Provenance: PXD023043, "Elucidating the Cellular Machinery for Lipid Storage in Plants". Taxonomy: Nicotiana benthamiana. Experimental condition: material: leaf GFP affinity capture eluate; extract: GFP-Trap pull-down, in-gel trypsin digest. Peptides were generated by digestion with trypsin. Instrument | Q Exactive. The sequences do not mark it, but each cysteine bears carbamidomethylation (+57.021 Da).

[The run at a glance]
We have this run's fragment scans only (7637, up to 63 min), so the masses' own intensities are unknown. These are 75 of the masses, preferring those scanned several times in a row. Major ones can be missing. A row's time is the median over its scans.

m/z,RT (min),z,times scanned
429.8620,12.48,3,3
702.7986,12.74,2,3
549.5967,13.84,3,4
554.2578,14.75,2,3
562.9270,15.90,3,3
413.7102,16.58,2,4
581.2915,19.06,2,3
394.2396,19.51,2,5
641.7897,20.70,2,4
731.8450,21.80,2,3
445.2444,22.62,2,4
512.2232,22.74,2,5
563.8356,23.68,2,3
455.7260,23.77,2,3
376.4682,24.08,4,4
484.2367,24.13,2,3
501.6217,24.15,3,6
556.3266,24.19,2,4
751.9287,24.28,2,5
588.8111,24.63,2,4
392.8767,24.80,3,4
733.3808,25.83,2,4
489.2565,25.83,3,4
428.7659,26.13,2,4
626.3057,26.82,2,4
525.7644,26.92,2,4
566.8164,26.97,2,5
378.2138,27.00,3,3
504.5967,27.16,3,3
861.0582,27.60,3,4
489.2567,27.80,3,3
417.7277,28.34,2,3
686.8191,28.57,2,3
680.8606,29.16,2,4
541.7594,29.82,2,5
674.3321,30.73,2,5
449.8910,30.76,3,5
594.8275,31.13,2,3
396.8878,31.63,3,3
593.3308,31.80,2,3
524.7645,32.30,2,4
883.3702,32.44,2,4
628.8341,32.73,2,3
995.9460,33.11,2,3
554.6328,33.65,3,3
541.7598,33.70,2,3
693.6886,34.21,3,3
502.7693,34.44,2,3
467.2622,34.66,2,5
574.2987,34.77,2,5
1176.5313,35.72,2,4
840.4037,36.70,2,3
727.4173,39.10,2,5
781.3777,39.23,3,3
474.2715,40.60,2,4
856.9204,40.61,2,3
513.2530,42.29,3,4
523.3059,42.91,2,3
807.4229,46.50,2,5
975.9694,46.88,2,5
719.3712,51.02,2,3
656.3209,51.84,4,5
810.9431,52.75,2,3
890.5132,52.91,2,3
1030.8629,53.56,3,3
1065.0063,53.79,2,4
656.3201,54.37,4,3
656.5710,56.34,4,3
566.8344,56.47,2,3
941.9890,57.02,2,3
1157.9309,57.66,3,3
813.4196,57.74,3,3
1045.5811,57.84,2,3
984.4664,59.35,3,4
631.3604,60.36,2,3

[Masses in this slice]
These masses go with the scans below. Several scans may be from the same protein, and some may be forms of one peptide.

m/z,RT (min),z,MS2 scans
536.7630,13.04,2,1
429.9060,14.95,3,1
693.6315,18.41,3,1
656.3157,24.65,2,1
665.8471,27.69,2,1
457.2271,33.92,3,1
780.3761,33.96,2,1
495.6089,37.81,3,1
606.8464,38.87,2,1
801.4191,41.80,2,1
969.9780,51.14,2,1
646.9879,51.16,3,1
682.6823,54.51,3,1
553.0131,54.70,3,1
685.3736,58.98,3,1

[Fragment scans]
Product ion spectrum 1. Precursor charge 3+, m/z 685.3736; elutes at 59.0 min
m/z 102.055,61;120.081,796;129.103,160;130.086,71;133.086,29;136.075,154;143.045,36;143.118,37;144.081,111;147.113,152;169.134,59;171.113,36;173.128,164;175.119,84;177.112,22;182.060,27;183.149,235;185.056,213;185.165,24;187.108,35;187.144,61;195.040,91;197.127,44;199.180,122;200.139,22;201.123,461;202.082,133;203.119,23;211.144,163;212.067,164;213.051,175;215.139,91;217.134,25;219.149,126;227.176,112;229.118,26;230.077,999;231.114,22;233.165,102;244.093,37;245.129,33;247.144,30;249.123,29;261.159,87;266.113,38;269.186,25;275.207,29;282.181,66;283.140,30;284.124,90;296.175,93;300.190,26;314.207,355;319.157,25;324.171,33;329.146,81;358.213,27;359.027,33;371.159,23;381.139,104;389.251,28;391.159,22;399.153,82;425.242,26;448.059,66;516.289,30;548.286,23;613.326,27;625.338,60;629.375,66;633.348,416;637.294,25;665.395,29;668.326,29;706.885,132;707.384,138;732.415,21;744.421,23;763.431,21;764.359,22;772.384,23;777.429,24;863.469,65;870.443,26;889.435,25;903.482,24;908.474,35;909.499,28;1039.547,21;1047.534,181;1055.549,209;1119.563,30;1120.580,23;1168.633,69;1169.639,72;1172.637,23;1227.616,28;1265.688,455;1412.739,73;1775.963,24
What each peak is: 147.113: y1; 275.207: y2; 389.251: y3; 665.395: y5; 908.474: y7; 1055.549: y8; 1168.633: y9; 1265.688: y10; 633.348: y10^2; 1412.739: y11; 706.885: y11^2; 763.431: y12^2; 230.077: b2; 329.146: b3; 129.103: y1-18; 130.086: y1-17; 212.067: b2-18; 213.051: b2-17; 399.153: b4-17; 772.384: b7-17; 202.082: a2; 173.128: int(SL-28); 183.149: int(PI-28); 187.108: int(VS); 199.180: int(LL-28); 201.123: int(SL); 211.144: int(PI); 217.134: int(FP-28); 227.176: int(LL); 233.165: int(LF-28); 244.093: int(EN); 245.129: int(FP); 261.159: int(LF); 282.181: int(VSL-18); 300.190: int(VSL); 314.207: int(SLL); 358.213: int(LFP); 391.159: int(FEN); 764.359: int(PIFENY); 102.055: immonium E; 120.081: immonium F; 136.075: immonium Y; 707.384: y11^2 isotope; 1169.639: y9 isotope
Peptide: DNVSLLFPIFENYLNKK, probability 0.99

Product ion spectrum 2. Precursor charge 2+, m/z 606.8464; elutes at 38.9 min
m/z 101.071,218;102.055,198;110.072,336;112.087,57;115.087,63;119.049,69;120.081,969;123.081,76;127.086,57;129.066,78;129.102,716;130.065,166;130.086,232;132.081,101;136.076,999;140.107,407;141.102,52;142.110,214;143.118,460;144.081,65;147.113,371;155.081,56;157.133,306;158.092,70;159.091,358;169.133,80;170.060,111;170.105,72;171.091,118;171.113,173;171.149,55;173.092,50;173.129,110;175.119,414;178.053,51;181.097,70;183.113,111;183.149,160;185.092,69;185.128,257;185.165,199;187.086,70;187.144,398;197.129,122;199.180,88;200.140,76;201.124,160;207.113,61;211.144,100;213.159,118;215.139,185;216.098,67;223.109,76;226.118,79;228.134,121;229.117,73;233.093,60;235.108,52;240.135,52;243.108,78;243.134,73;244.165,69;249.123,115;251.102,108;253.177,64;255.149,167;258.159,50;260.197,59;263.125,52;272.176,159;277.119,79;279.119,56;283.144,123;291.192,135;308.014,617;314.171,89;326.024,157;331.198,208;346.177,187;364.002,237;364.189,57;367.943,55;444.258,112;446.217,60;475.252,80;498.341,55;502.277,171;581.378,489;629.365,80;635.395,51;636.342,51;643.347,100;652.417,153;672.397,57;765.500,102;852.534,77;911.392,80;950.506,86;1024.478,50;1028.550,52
What each peak is: 147.113: y1; 331.198: y3; 672.397: y6; 1028.550: y9; 185.128: b2; 314.171: b3; 129.102: y1-18; 130.086: y1-17; 157.133: a2; 101.071: immonium Q; 102.055: immonium E
Peptide: ALEVQILDPSK, probability 0.90

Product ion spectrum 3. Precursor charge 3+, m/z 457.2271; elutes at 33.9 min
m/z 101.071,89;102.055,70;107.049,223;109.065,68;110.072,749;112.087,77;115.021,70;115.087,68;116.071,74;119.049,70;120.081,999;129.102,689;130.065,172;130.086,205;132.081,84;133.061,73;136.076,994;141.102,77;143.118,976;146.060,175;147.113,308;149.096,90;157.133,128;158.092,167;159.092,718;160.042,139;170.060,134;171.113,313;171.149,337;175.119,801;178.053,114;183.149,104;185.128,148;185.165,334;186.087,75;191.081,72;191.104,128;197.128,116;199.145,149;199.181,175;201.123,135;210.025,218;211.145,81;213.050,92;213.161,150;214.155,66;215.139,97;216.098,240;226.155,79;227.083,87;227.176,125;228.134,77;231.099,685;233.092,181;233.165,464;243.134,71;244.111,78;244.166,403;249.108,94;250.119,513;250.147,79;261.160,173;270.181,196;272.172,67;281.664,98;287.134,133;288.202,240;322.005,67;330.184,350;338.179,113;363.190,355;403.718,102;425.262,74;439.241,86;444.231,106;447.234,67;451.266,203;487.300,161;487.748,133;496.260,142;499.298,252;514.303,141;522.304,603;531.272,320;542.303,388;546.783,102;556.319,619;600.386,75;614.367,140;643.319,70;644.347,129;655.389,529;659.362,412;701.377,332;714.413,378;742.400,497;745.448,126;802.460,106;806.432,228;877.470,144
What each peak is: 175.119: y1; 338.179: y2; 451.266: y3; 522.304: y4; 659.362: y5; 330.184: y5^2; 806.432: y6; 403.718: y6^2; 877.470: y7; 439.241: y7^2; 496.260: y8^2; 546.783: y9^2; 158.092: y1-17; 487.748: y8-17^2; 250.119: a2; 287.134: int(TNA); 110.072: immonium H; 112.087: immonium R-17; 120.081: immonium F; 136.076: immonium Y
Peptide: NYTNAFHALYR, probability 0.99

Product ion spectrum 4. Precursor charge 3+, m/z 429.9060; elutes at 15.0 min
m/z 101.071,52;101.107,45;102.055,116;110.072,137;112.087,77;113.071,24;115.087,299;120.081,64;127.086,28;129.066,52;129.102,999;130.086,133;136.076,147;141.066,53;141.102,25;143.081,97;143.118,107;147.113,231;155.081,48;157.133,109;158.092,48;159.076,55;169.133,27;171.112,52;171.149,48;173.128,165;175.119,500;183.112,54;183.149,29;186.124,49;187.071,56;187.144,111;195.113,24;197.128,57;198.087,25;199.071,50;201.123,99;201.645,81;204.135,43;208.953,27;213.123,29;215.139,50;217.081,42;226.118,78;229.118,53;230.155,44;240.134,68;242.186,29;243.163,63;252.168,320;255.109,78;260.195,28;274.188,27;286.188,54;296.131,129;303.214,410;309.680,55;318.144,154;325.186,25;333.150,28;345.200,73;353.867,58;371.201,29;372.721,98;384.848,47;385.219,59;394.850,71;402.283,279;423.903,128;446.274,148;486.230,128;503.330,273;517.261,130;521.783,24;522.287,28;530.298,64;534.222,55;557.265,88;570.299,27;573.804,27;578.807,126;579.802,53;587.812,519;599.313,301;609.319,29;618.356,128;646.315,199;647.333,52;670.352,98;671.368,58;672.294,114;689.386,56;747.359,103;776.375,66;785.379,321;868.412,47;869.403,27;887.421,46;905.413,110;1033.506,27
What each peak is: 175.119: y1; 303.214: y2; 402.283: y3; 201.645: y3^2; 503.330: y4; 252.168: y4^2; 618.356: y5; 309.680: y5^2; 345.200: y6^2; 530.298: y9^2; 353.867: y9^3; 587.812: y10^2; 229.118: b2; 385.219: b3; 599.313: b5; 670.352: b6; 785.379: b7; 158.092: y1-17; 286.188: y2-17; 243.163: y4-18^2; 521.783: y9-17^2; 578.807: y10-18^2; 868.412: b8-18; 869.403: b8-17; 201.123: a2; 423.903: precursor-18^3; 371.201: int(DRV); 486.230: int(DRVD); 101.107: immonium K; 112.087: immonium R-17; 522.287: y9-17^2 isotope
Peptide: IDRVDADTVKR, probability 0.99

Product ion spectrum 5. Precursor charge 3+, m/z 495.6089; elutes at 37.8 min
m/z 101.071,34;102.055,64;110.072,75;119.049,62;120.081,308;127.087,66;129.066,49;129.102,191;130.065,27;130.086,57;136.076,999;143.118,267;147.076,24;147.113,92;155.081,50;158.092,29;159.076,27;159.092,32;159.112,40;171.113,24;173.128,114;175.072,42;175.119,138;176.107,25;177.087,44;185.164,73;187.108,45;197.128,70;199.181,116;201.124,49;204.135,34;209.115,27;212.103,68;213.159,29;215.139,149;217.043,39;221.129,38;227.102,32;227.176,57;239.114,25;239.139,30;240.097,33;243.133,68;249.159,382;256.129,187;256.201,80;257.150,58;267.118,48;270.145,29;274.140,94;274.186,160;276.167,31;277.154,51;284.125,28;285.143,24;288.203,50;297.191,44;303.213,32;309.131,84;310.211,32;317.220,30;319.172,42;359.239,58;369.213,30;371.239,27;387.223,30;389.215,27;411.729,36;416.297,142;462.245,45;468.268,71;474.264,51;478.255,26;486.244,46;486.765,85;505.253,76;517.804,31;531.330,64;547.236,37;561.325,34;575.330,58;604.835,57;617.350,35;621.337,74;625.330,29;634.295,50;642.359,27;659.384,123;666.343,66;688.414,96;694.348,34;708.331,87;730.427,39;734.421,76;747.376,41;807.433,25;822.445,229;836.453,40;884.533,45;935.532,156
What each peak is: 147.113: y1; 303.213: y2; 416.297: y3; 531.330: y4; 659.384: y5; 822.445: y6; 411.729: y6^2; 935.532: y7; 468.268: y7^2; 517.804: y8^2; 561.325: y9^2; 604.835: y10^2; 277.154: b2; 129.102: y1-18; 130.086: y1-17; 642.359: y5-17; 249.159: a2; 256.129: int(SSV-18); 274.140: int(SSV); 387.223: int(LSSV); 101.071: immonium Q; 136.076: immonium Y
Peptide: YLSSVLYQDLRK, probability 0.99

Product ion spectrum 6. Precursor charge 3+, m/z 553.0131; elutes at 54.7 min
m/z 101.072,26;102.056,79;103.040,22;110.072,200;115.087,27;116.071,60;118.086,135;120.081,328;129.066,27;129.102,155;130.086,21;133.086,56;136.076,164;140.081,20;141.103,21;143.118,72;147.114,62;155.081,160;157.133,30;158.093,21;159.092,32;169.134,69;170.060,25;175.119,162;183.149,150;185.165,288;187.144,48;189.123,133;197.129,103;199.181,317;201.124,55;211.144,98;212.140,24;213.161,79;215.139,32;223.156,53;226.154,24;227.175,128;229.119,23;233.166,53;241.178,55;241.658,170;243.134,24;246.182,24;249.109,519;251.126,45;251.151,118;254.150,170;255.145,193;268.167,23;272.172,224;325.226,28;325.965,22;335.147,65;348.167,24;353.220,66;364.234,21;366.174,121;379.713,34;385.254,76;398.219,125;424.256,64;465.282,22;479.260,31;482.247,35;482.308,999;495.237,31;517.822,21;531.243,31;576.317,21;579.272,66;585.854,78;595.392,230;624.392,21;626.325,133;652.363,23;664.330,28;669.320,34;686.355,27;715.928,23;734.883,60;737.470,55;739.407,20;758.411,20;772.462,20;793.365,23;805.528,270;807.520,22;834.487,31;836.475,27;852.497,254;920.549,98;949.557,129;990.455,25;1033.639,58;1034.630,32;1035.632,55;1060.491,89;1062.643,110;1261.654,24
What each peak is: 175.119: y1; 272.172: y2; 385.254: y3; 482.308: y4; 241.658: y4^2; 595.392: y5; 805.528: y7; 920.549: y8; 1033.639: y9; 585.854: y10^2; 715.928: y12^2; 227.175: b2; 624.392: b5; 737.470: b6; 852.497: b7; 949.557: b8; 1062.643: b9; 158.093: y1-17; 255.145: y2-17; 465.282: y4-17; 834.487: b7-18; 199.181: a2; 183.149: int(PI-28); 201.124: int(LD-28); 211.144: int(PI); 223.156: int(LH-28); 229.119: int(LD); 251.151: int(LH); 364.234: int(LHL); 366.174: int(HLD); 398.219: int(FLH); 479.260: int(LHLD); 110.072: immonium H; 120.081: immonium F
Peptide: IIFLHLDPILPLPR, probability 0.99

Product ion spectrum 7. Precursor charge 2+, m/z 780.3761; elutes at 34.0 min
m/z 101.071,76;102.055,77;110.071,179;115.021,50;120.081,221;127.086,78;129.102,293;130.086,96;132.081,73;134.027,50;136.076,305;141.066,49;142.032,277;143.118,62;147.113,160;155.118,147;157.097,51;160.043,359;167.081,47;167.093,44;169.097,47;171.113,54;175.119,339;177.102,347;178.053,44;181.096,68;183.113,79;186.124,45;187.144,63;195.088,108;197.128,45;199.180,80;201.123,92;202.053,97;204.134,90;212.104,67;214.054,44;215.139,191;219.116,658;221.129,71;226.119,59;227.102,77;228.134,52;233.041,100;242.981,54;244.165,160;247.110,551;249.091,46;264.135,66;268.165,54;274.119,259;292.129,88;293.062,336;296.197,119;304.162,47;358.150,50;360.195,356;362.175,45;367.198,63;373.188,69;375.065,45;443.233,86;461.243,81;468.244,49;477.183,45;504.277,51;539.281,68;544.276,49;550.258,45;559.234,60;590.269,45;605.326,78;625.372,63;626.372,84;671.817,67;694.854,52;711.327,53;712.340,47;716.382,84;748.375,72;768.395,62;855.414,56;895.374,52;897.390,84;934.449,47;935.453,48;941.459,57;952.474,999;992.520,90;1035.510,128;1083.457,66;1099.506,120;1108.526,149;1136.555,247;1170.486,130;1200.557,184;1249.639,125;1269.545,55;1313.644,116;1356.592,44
What each peak is: 175.119: y1; 304.162: y2; 504.277: y4; 605.326: y5; 768.395: y6; 855.414: y7; 952.474: y8; 1099.506: y9; 550.258: y9^2; 1200.557: y10; 1313.644: y11; 247.110: b2; 360.195: b3; 461.243: b4; 935.453: y8-17; 1035.510: y9-64; 1136.555: y10-64; 1249.639: y11-64; 183.113: b2-64; 296.197: b3-64; 443.233: b4-18; 590.269: b5-18; 219.116: a2; 748.375: precursor-64^2; 362.175: int(LTM(+15.99)); 102.055: immonium E; 136.076: immonium Y
Peptide: M(+15.99)VLTM(+15.99)PSYTSLER, probability 0.99

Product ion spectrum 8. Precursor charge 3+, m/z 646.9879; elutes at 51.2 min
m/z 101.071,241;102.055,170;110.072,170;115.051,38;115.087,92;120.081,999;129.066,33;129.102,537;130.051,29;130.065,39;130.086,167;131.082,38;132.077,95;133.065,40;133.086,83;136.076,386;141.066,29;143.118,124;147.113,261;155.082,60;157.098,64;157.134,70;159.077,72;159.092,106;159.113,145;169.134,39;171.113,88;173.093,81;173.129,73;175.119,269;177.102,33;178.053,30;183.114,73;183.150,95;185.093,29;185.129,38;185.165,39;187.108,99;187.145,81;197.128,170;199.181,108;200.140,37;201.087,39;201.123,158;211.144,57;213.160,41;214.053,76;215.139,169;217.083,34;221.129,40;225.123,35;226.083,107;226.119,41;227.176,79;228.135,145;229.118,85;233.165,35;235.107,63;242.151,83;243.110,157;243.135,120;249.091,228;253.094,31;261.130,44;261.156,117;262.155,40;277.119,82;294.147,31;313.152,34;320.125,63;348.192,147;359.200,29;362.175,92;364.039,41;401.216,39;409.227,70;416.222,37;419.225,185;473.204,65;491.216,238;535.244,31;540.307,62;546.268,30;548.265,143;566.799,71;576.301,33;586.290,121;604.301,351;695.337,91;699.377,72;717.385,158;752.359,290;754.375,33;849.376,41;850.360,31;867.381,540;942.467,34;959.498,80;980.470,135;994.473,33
What each peak is: 147.113: y1; 261.156: y2; 131.082: y2^2; 348.192: y3; 419.225: y4; 548.265: y5; 695.337: y6; 752.359: y7; 867.381: y8; 980.470: y9; 249.091: b2; 362.175: b3; 491.216: b4; 604.301: b5; 717.385: b6; 959.498: b8; 129.102: y1-18; 130.086: y1-17; 401.216: y4-18; 849.376: y8-18; 850.360: y8-17; 185.093: b2-64; 473.204: b4-18; 540.307: b5-64; 586.290: b5-18; 699.377: b6-18; 942.467: b8-17; 141.066: int(AS-18); 159.077: int(AS); 173.093: int(EA-28); 199.181: int(LL-28); 200.140: int(LN-28); 201.087: int(EA); 201.123: int(LD-28); 215.139: int(LE-28); 225.123: int(LE-18); 227.176: int(LL); 228.135: int(LN); 229.118: int(LD); 242.151: int(QL); 243.110: int(NQ); 243.135: int(LE); 261.130: int(M(+15.99)L); 277.119: int(FE); 320.125: int(DGF); 101.071: immonium Q; 102.055: immonium E; 120.081: immonium F
Peptide: TM(+15.99)LELLNQLDGFEASNK, probability 0.99

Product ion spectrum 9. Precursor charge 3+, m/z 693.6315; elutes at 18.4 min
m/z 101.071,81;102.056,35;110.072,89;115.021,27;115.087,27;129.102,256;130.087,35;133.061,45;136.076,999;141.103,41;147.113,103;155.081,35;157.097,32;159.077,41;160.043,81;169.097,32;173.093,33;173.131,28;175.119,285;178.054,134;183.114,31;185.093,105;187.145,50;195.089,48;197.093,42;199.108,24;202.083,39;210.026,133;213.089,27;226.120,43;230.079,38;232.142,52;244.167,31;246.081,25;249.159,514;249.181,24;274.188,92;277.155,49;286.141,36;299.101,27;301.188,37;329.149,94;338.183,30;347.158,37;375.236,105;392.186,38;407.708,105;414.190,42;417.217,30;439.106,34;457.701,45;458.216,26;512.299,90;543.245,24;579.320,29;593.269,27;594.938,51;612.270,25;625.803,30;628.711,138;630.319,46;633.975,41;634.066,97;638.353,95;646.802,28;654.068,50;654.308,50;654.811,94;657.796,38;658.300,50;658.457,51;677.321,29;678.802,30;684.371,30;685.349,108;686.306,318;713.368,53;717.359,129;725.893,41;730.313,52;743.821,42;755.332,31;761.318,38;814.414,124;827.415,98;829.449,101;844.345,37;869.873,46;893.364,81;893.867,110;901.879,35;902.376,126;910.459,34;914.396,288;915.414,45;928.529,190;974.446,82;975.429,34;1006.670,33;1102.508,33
What each peak is: 175.119: y1; 274.188: y2; 375.236: y3; 512.299: y4; 713.368: y6; 827.415: y7; 974.446: y8; 1102.508: y9; 657.796: y11^2; 686.306: y12^2; 743.821: y13^2; 901.879: y16^2; 277.155: b2; 392.186: b3; 543.245: y9-17^2; 654.308: y12-64^2; 869.873: y16-64^2; 893.364: y16-17^2; 249.159: a2; 338.183: int(HTV); 101.071: immonium Q; 110.072: immonium H; 136.076: immonium Y; 658.300: y11^2 isotope; 893.867: y16-17^2 isotope
Peptide: LYDNSDGPDQM(+15.99)NSNHTVR, probability 0.99

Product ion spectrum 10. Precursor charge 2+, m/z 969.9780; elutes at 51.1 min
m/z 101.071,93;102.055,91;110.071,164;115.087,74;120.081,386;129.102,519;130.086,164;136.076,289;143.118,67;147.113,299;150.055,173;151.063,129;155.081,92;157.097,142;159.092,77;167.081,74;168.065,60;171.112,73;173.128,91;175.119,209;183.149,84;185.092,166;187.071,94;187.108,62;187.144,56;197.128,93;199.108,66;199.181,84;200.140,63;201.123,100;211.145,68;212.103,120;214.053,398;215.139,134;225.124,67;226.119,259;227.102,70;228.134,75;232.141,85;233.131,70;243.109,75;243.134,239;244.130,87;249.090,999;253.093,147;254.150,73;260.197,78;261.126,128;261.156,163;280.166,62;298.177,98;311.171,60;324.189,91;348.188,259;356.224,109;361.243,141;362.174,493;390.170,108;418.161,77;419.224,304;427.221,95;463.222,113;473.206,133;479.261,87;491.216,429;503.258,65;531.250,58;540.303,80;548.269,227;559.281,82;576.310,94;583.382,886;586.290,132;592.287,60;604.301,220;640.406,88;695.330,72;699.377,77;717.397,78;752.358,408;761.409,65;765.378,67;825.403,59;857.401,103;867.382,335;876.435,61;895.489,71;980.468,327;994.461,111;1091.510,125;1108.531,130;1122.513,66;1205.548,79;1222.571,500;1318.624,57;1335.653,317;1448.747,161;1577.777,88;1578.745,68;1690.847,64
The same neutral mass as scan 8, at another charge and at about the same time. Shared peaks include scan 8's y2, y3, y4, y5, y6, y7, y8 and y9.
What each peak is: 147.113: y1; 261.156: y2; 348.188: y3; 419.224: y4; 548.269: y5; 695.330: y6; 752.358: y7; 867.382: y8; 980.468: y9; 1108.531: y10; 1222.571: y11; 1335.653: y12; 1448.747: y13; 1577.777: y14; 1690.847: y15; 249.090: b2; 362.174: b3; 491.216: b4; 604.301: b5; 129.102: y1-18; 130.086: y1-17; 244.130: y2-17; 1091.510: y10-17; 1205.548: y11-17; 1318.624: y12-17; 185.092: b2-64; 298.177: b3-64; 427.221: b4-64; 473.206: b4-18; 540.303: b5-64; 586.290: b5-18; 699.377: b6-18; 895.489: b8-64; 463.222: a4; 576.310: a5; 200.140: int(LN-28); 215.139: int(LE-28); 225.124: int(LE-18); 228.134: int(LN); 233.131: int(M(+15.99)L-28); 243.109: int(NQ); 243.134: int(LE); 261.126: int(M(+15.99)L); 390.170: int(M(+15.99)LE); 101.071: immonium Q; 102.055: immonium E; 120.081: immonium F
Peptide: TM(+15.99)LELLNQLDGFEASNK, probability 0.99

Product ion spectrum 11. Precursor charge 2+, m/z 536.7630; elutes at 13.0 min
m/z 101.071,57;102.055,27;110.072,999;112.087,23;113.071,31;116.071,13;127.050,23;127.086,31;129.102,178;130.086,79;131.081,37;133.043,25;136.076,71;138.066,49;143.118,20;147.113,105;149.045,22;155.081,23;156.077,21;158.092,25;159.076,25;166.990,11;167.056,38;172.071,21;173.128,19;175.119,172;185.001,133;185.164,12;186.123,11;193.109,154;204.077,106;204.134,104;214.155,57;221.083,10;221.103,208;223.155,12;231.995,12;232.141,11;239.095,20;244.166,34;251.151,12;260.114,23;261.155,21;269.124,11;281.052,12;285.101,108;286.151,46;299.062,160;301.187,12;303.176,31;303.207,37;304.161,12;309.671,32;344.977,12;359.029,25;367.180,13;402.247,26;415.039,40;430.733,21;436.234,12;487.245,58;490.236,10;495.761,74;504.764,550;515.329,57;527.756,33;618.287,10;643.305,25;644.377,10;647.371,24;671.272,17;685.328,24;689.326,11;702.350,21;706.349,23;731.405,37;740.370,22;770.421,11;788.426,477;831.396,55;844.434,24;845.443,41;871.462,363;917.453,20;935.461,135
What each peak is: 175.119: y1; 303.176: y2; 402.247: y3; 515.329: y4; 644.377: y5; 731.405: y6; 788.426: y7; 935.461: y8; 285.101: b2; 158.092: y1-17; 286.151: y2-17; 770.421: y7-18; 871.462: y8-64; 917.453: y8-18; 221.103: b2-64; 706.349: b7-64; 504.764: precursor-64^2; 527.756: precursor-18^2; 101.071: immonium Q; 102.055: immonium E; 110.072: immonium H; 112.087: immonium R-17
Peptide: HM(+15.99)GSELVQR, probability 0.99

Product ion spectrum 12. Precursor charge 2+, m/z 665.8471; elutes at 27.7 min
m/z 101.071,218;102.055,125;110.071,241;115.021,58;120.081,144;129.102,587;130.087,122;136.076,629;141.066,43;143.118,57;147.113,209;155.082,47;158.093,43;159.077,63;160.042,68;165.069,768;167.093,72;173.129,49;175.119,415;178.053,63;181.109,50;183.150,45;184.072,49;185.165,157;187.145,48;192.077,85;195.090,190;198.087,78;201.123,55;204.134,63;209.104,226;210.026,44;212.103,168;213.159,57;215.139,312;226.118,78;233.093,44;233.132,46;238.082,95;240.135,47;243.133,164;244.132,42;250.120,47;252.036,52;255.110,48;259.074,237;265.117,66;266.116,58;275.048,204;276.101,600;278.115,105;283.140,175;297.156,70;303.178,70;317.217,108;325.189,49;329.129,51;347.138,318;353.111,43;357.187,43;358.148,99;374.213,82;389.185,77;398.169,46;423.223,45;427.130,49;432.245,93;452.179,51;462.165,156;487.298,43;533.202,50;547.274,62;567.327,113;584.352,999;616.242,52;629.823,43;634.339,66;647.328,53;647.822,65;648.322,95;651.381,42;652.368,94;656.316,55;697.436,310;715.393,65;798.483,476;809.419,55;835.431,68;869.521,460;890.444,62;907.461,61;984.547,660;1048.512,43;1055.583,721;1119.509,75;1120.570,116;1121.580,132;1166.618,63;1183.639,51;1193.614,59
What each peak is: 175.119: y1; 303.178: y2; 374.213: y3; 487.298: y4; 584.352: y5; 697.436: y6; 798.483: y7; 869.521: y8; 984.547: y9; 1055.583: y10; 1183.639: y11; 276.101: b2; 347.138: b3; 462.165: b4; 533.202: b5; 158.093: y1-17; 357.187: y3-17; 567.327: y5-17; 1166.618: y11-17; 212.103: b2-64; 259.074: b2-17; 283.140: b3-64; 329.129: b3-18; 398.169: b4-64; 616.242: b6-18; 187.145: int(TL-28); 215.139: int(TL); 101.071: immonium Q
Peptide: M(+15.99)QADATLPLAQR, probability 0.90

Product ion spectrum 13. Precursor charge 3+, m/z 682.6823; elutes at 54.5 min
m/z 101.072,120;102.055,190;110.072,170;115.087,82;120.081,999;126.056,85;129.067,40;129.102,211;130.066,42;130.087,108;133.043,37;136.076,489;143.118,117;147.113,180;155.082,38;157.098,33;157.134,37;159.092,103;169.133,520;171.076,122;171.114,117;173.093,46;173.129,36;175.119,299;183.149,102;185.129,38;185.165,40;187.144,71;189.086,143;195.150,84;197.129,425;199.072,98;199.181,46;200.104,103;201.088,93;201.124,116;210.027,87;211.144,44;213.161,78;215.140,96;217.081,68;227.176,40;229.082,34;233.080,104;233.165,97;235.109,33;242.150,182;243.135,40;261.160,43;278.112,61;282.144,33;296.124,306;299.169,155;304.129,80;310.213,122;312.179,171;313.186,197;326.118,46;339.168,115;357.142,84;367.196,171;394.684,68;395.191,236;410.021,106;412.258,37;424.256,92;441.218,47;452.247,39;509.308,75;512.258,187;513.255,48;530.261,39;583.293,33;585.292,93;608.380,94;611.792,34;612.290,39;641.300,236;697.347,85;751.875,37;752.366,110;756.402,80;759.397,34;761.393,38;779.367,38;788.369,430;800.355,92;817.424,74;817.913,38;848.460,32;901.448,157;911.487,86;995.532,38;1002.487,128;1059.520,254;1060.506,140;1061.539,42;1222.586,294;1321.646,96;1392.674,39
What each peak is: 175.119: y1; 312.179: y2; 441.218: y3; 512.258: y4; 641.300: y5; 788.369: y6; 394.684: y6^2; 901.448: y7; 1002.487: y8; 1059.520: y9; 530.261: y9^2; 1222.586: y10; 611.792: y10^2; 1321.646: y11; 1392.674: y12; 817.424: y14^2; 217.081: b2; 751.875: y13-18^2; 752.366: y13-17^2; 199.072: b2-18; 296.124: b3-18; 395.191: b4-18; 102.055: a1; 189.086: a2; 143.118: int(AV-28); 169.133: int(PV-28); 171.114: int(AV); 173.093: int(EA-28); 185.165: int(VI-28); 187.144: int(TL-28); 197.129: int(PV); 200.104: int(QA); 201.088: int(EA); 213.161: int(VI); 215.140: int(TL); 233.165: int(LF-28); 242.150: int(IQ); 261.160: int(LF); 299.169: int(QAV); 310.213: int(PVI); 313.186: int(IQA); 509.308: int(PVIQA); 101.072: immonium Q; 110.072: immonium H; 120.081: immonium F; 136.076: immonium Y; 612.290: y10^2 isotope
Peptide: ESPVIQAVYGTLFEAEHR, probability 0.99

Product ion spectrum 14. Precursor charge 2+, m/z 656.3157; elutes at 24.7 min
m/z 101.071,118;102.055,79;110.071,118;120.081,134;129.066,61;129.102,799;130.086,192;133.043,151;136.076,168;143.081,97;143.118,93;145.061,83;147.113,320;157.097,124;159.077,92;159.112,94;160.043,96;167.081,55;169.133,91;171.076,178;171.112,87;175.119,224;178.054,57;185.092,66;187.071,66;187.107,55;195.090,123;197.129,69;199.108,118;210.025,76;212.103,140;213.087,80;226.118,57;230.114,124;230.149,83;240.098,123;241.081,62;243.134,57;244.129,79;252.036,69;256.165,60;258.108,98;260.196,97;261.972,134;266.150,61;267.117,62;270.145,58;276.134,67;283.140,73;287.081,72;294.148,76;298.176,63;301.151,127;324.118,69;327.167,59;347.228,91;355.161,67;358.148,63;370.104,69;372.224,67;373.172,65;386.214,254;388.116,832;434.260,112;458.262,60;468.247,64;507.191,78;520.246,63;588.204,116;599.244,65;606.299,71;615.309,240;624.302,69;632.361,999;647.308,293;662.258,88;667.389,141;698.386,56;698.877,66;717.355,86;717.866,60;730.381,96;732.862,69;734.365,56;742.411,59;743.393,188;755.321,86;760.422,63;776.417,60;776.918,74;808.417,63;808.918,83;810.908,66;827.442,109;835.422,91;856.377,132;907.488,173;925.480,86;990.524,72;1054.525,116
What each peak is: 147.113: y1; 260.196: y2; 347.228: y3; 434.260: y4; 632.361: y6; 760.422: y7; 907.488: y8; 1054.525: y9; 258.108: b2; 129.102: y1-18; 130.086: y1-17; 742.411: y7-18; 743.393: y7-17; 990.524: y9-64; 240.098: b2-18; 241.081: b2-17; 388.116: b3-17; 662.258: b5-18; 101.071: a1; 230.114: a2; 647.308: precursor-18^2; 327.167: int(QPT); 373.172: int(PTSS); 102.055: immonium E; 120.081: immonium F
Peptide: QEM(+15.99)FQPTSSIK, probability 0.99

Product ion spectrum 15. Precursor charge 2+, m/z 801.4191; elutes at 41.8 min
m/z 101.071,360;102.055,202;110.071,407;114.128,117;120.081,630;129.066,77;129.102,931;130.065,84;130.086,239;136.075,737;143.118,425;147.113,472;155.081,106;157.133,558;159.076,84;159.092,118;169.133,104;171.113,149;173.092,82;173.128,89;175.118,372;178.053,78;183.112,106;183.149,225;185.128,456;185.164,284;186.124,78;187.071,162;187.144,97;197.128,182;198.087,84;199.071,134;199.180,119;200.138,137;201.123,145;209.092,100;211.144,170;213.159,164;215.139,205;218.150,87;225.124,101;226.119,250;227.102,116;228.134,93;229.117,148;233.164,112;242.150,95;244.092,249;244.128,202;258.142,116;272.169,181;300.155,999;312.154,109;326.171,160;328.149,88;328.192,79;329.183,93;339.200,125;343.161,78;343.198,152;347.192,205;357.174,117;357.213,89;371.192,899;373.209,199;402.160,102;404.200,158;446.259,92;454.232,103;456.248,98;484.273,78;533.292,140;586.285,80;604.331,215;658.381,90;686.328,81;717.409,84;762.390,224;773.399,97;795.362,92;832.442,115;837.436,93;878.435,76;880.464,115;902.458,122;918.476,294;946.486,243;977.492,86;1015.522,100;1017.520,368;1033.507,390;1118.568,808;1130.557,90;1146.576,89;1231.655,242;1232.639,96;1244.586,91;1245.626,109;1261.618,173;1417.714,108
What each peak is: 147.113: y1; 347.192: y3; 446.259: y4; 533.292: y5; 604.331: y6; 717.409: y7; 832.442: y8; 946.486: y9; 1017.520: y10; 1118.568: y11; 1231.655: y12; 1417.714: y14; 185.128: b2; 300.155: b3; 371.192: b4; 484.273: b5; 129.102: y1-18; 130.086: y1-17; 258.142: y2-18; 329.183: y3-18; 157.133: a2; 343.198: a4; 343.161: int(NDI); 357.213: int(AITA); 402.160: int(TAND); 102.055: immonium E
Peptide: AIDAITANDIASVAEK, probability 0.95

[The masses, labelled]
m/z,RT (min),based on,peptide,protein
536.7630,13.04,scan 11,HM(+15.99)GSELVQR,mitochondrial processing peptidase (A0A1U7WB01)
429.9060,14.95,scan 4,IDRVDADTVKR,mitochondrial processing peptidase (A0A1U7WB01)
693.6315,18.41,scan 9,LYDNSDGPDQM(+15.99)NSNHTVR,Translational activator GCN1 isoform X1 (A0A1U7WMG3)
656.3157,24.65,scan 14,QEM(+15.99)FQPTSSIK,Cysteine synthase (A0A1U7YEK3)
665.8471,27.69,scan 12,M(+15.99)QADATLPLAQR,Mitochondrial dicarboxylate/tricarboxylate transporter DTC-like (A0A1U7Y3P2)
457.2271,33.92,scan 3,NYTNAFHALYR,a variant or close relative of Mitochondrial dicarboxylate/tricarboxylate transporter DTC-like (A0A1U7Y3P2)
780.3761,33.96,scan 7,M(+15.99)VLTM(+15.99)PSYTSLER,Cysteine synthase (A0A1U7YEK3)
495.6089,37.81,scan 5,YLSSVLYQDLRK,Cysteine synthase (A0A1U7YEK3)
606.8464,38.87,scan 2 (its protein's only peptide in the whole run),ALEVQILDPSK,Synaptotagmin-1-like (A0A1U7XB96) (rests on one peptide)
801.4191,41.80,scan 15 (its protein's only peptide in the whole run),AIDAITANDIASVAEK,Mitochondrial-processing peptidase subunit alpha-like (A0A1S3YE85) (rests on one peptide)
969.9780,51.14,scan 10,TM(+15.99)LELLNQLDGFEASNK,26S protease regulatory subunit 8 homolog A-like (A0A1U7W845)
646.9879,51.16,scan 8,TM(+15.99)LELLNQLDGFEASNK,26S protease regulatory subunit 8 homolog A-like (A0A1U7W845)
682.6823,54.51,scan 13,ESPVIQAVYGTLFEAEHR,"Cytochrome P450 97B2, chloroplastic isoform X1 (A0A1U7XEG5)"
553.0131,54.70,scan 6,IIFLHLDPILPLPR,Translational activator GCN1 isoform X1 (A0A1U7WMG3)
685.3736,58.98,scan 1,DNVSLLFPIFENYLNKK,Translational activator GCN1 isoform X1 (A0A1U7WMG3)

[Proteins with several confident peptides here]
- Scans 1, 6 and 9: 3 peptides of Translational activator GCN1 isoform X1 (LOC104225374, A0A1U7WMG3, Nicotiana sylvestris). These scans cover residues 804-821, 1024-1037 and 1265-1281 of its 2648 residues.
- Scans 3 and 12: 2 peptides of Mitochondrial dicarboxylate/tricarboxylate transporter DTC-like (LOC104243121, A0A1U7Y3P2, Nicotiana sylvestris) or of its close relatives.
- Scans 4 and 11: 2 peptides of mitochondrial processing peptidase (LOC104225670, A0A1U7WB01, Nicotiana sylvestris). These scans cover residues 374-382 and 484-494 of its 531 residues.
- Scans 5, 7 and 14: 3 peptides of Cysteine synthase (LOC104243686, A0A1U7YEK3, Nicotiana sylvestris). These scans cover residues 74-84, 131-143 and 340-351 of its 362 residues.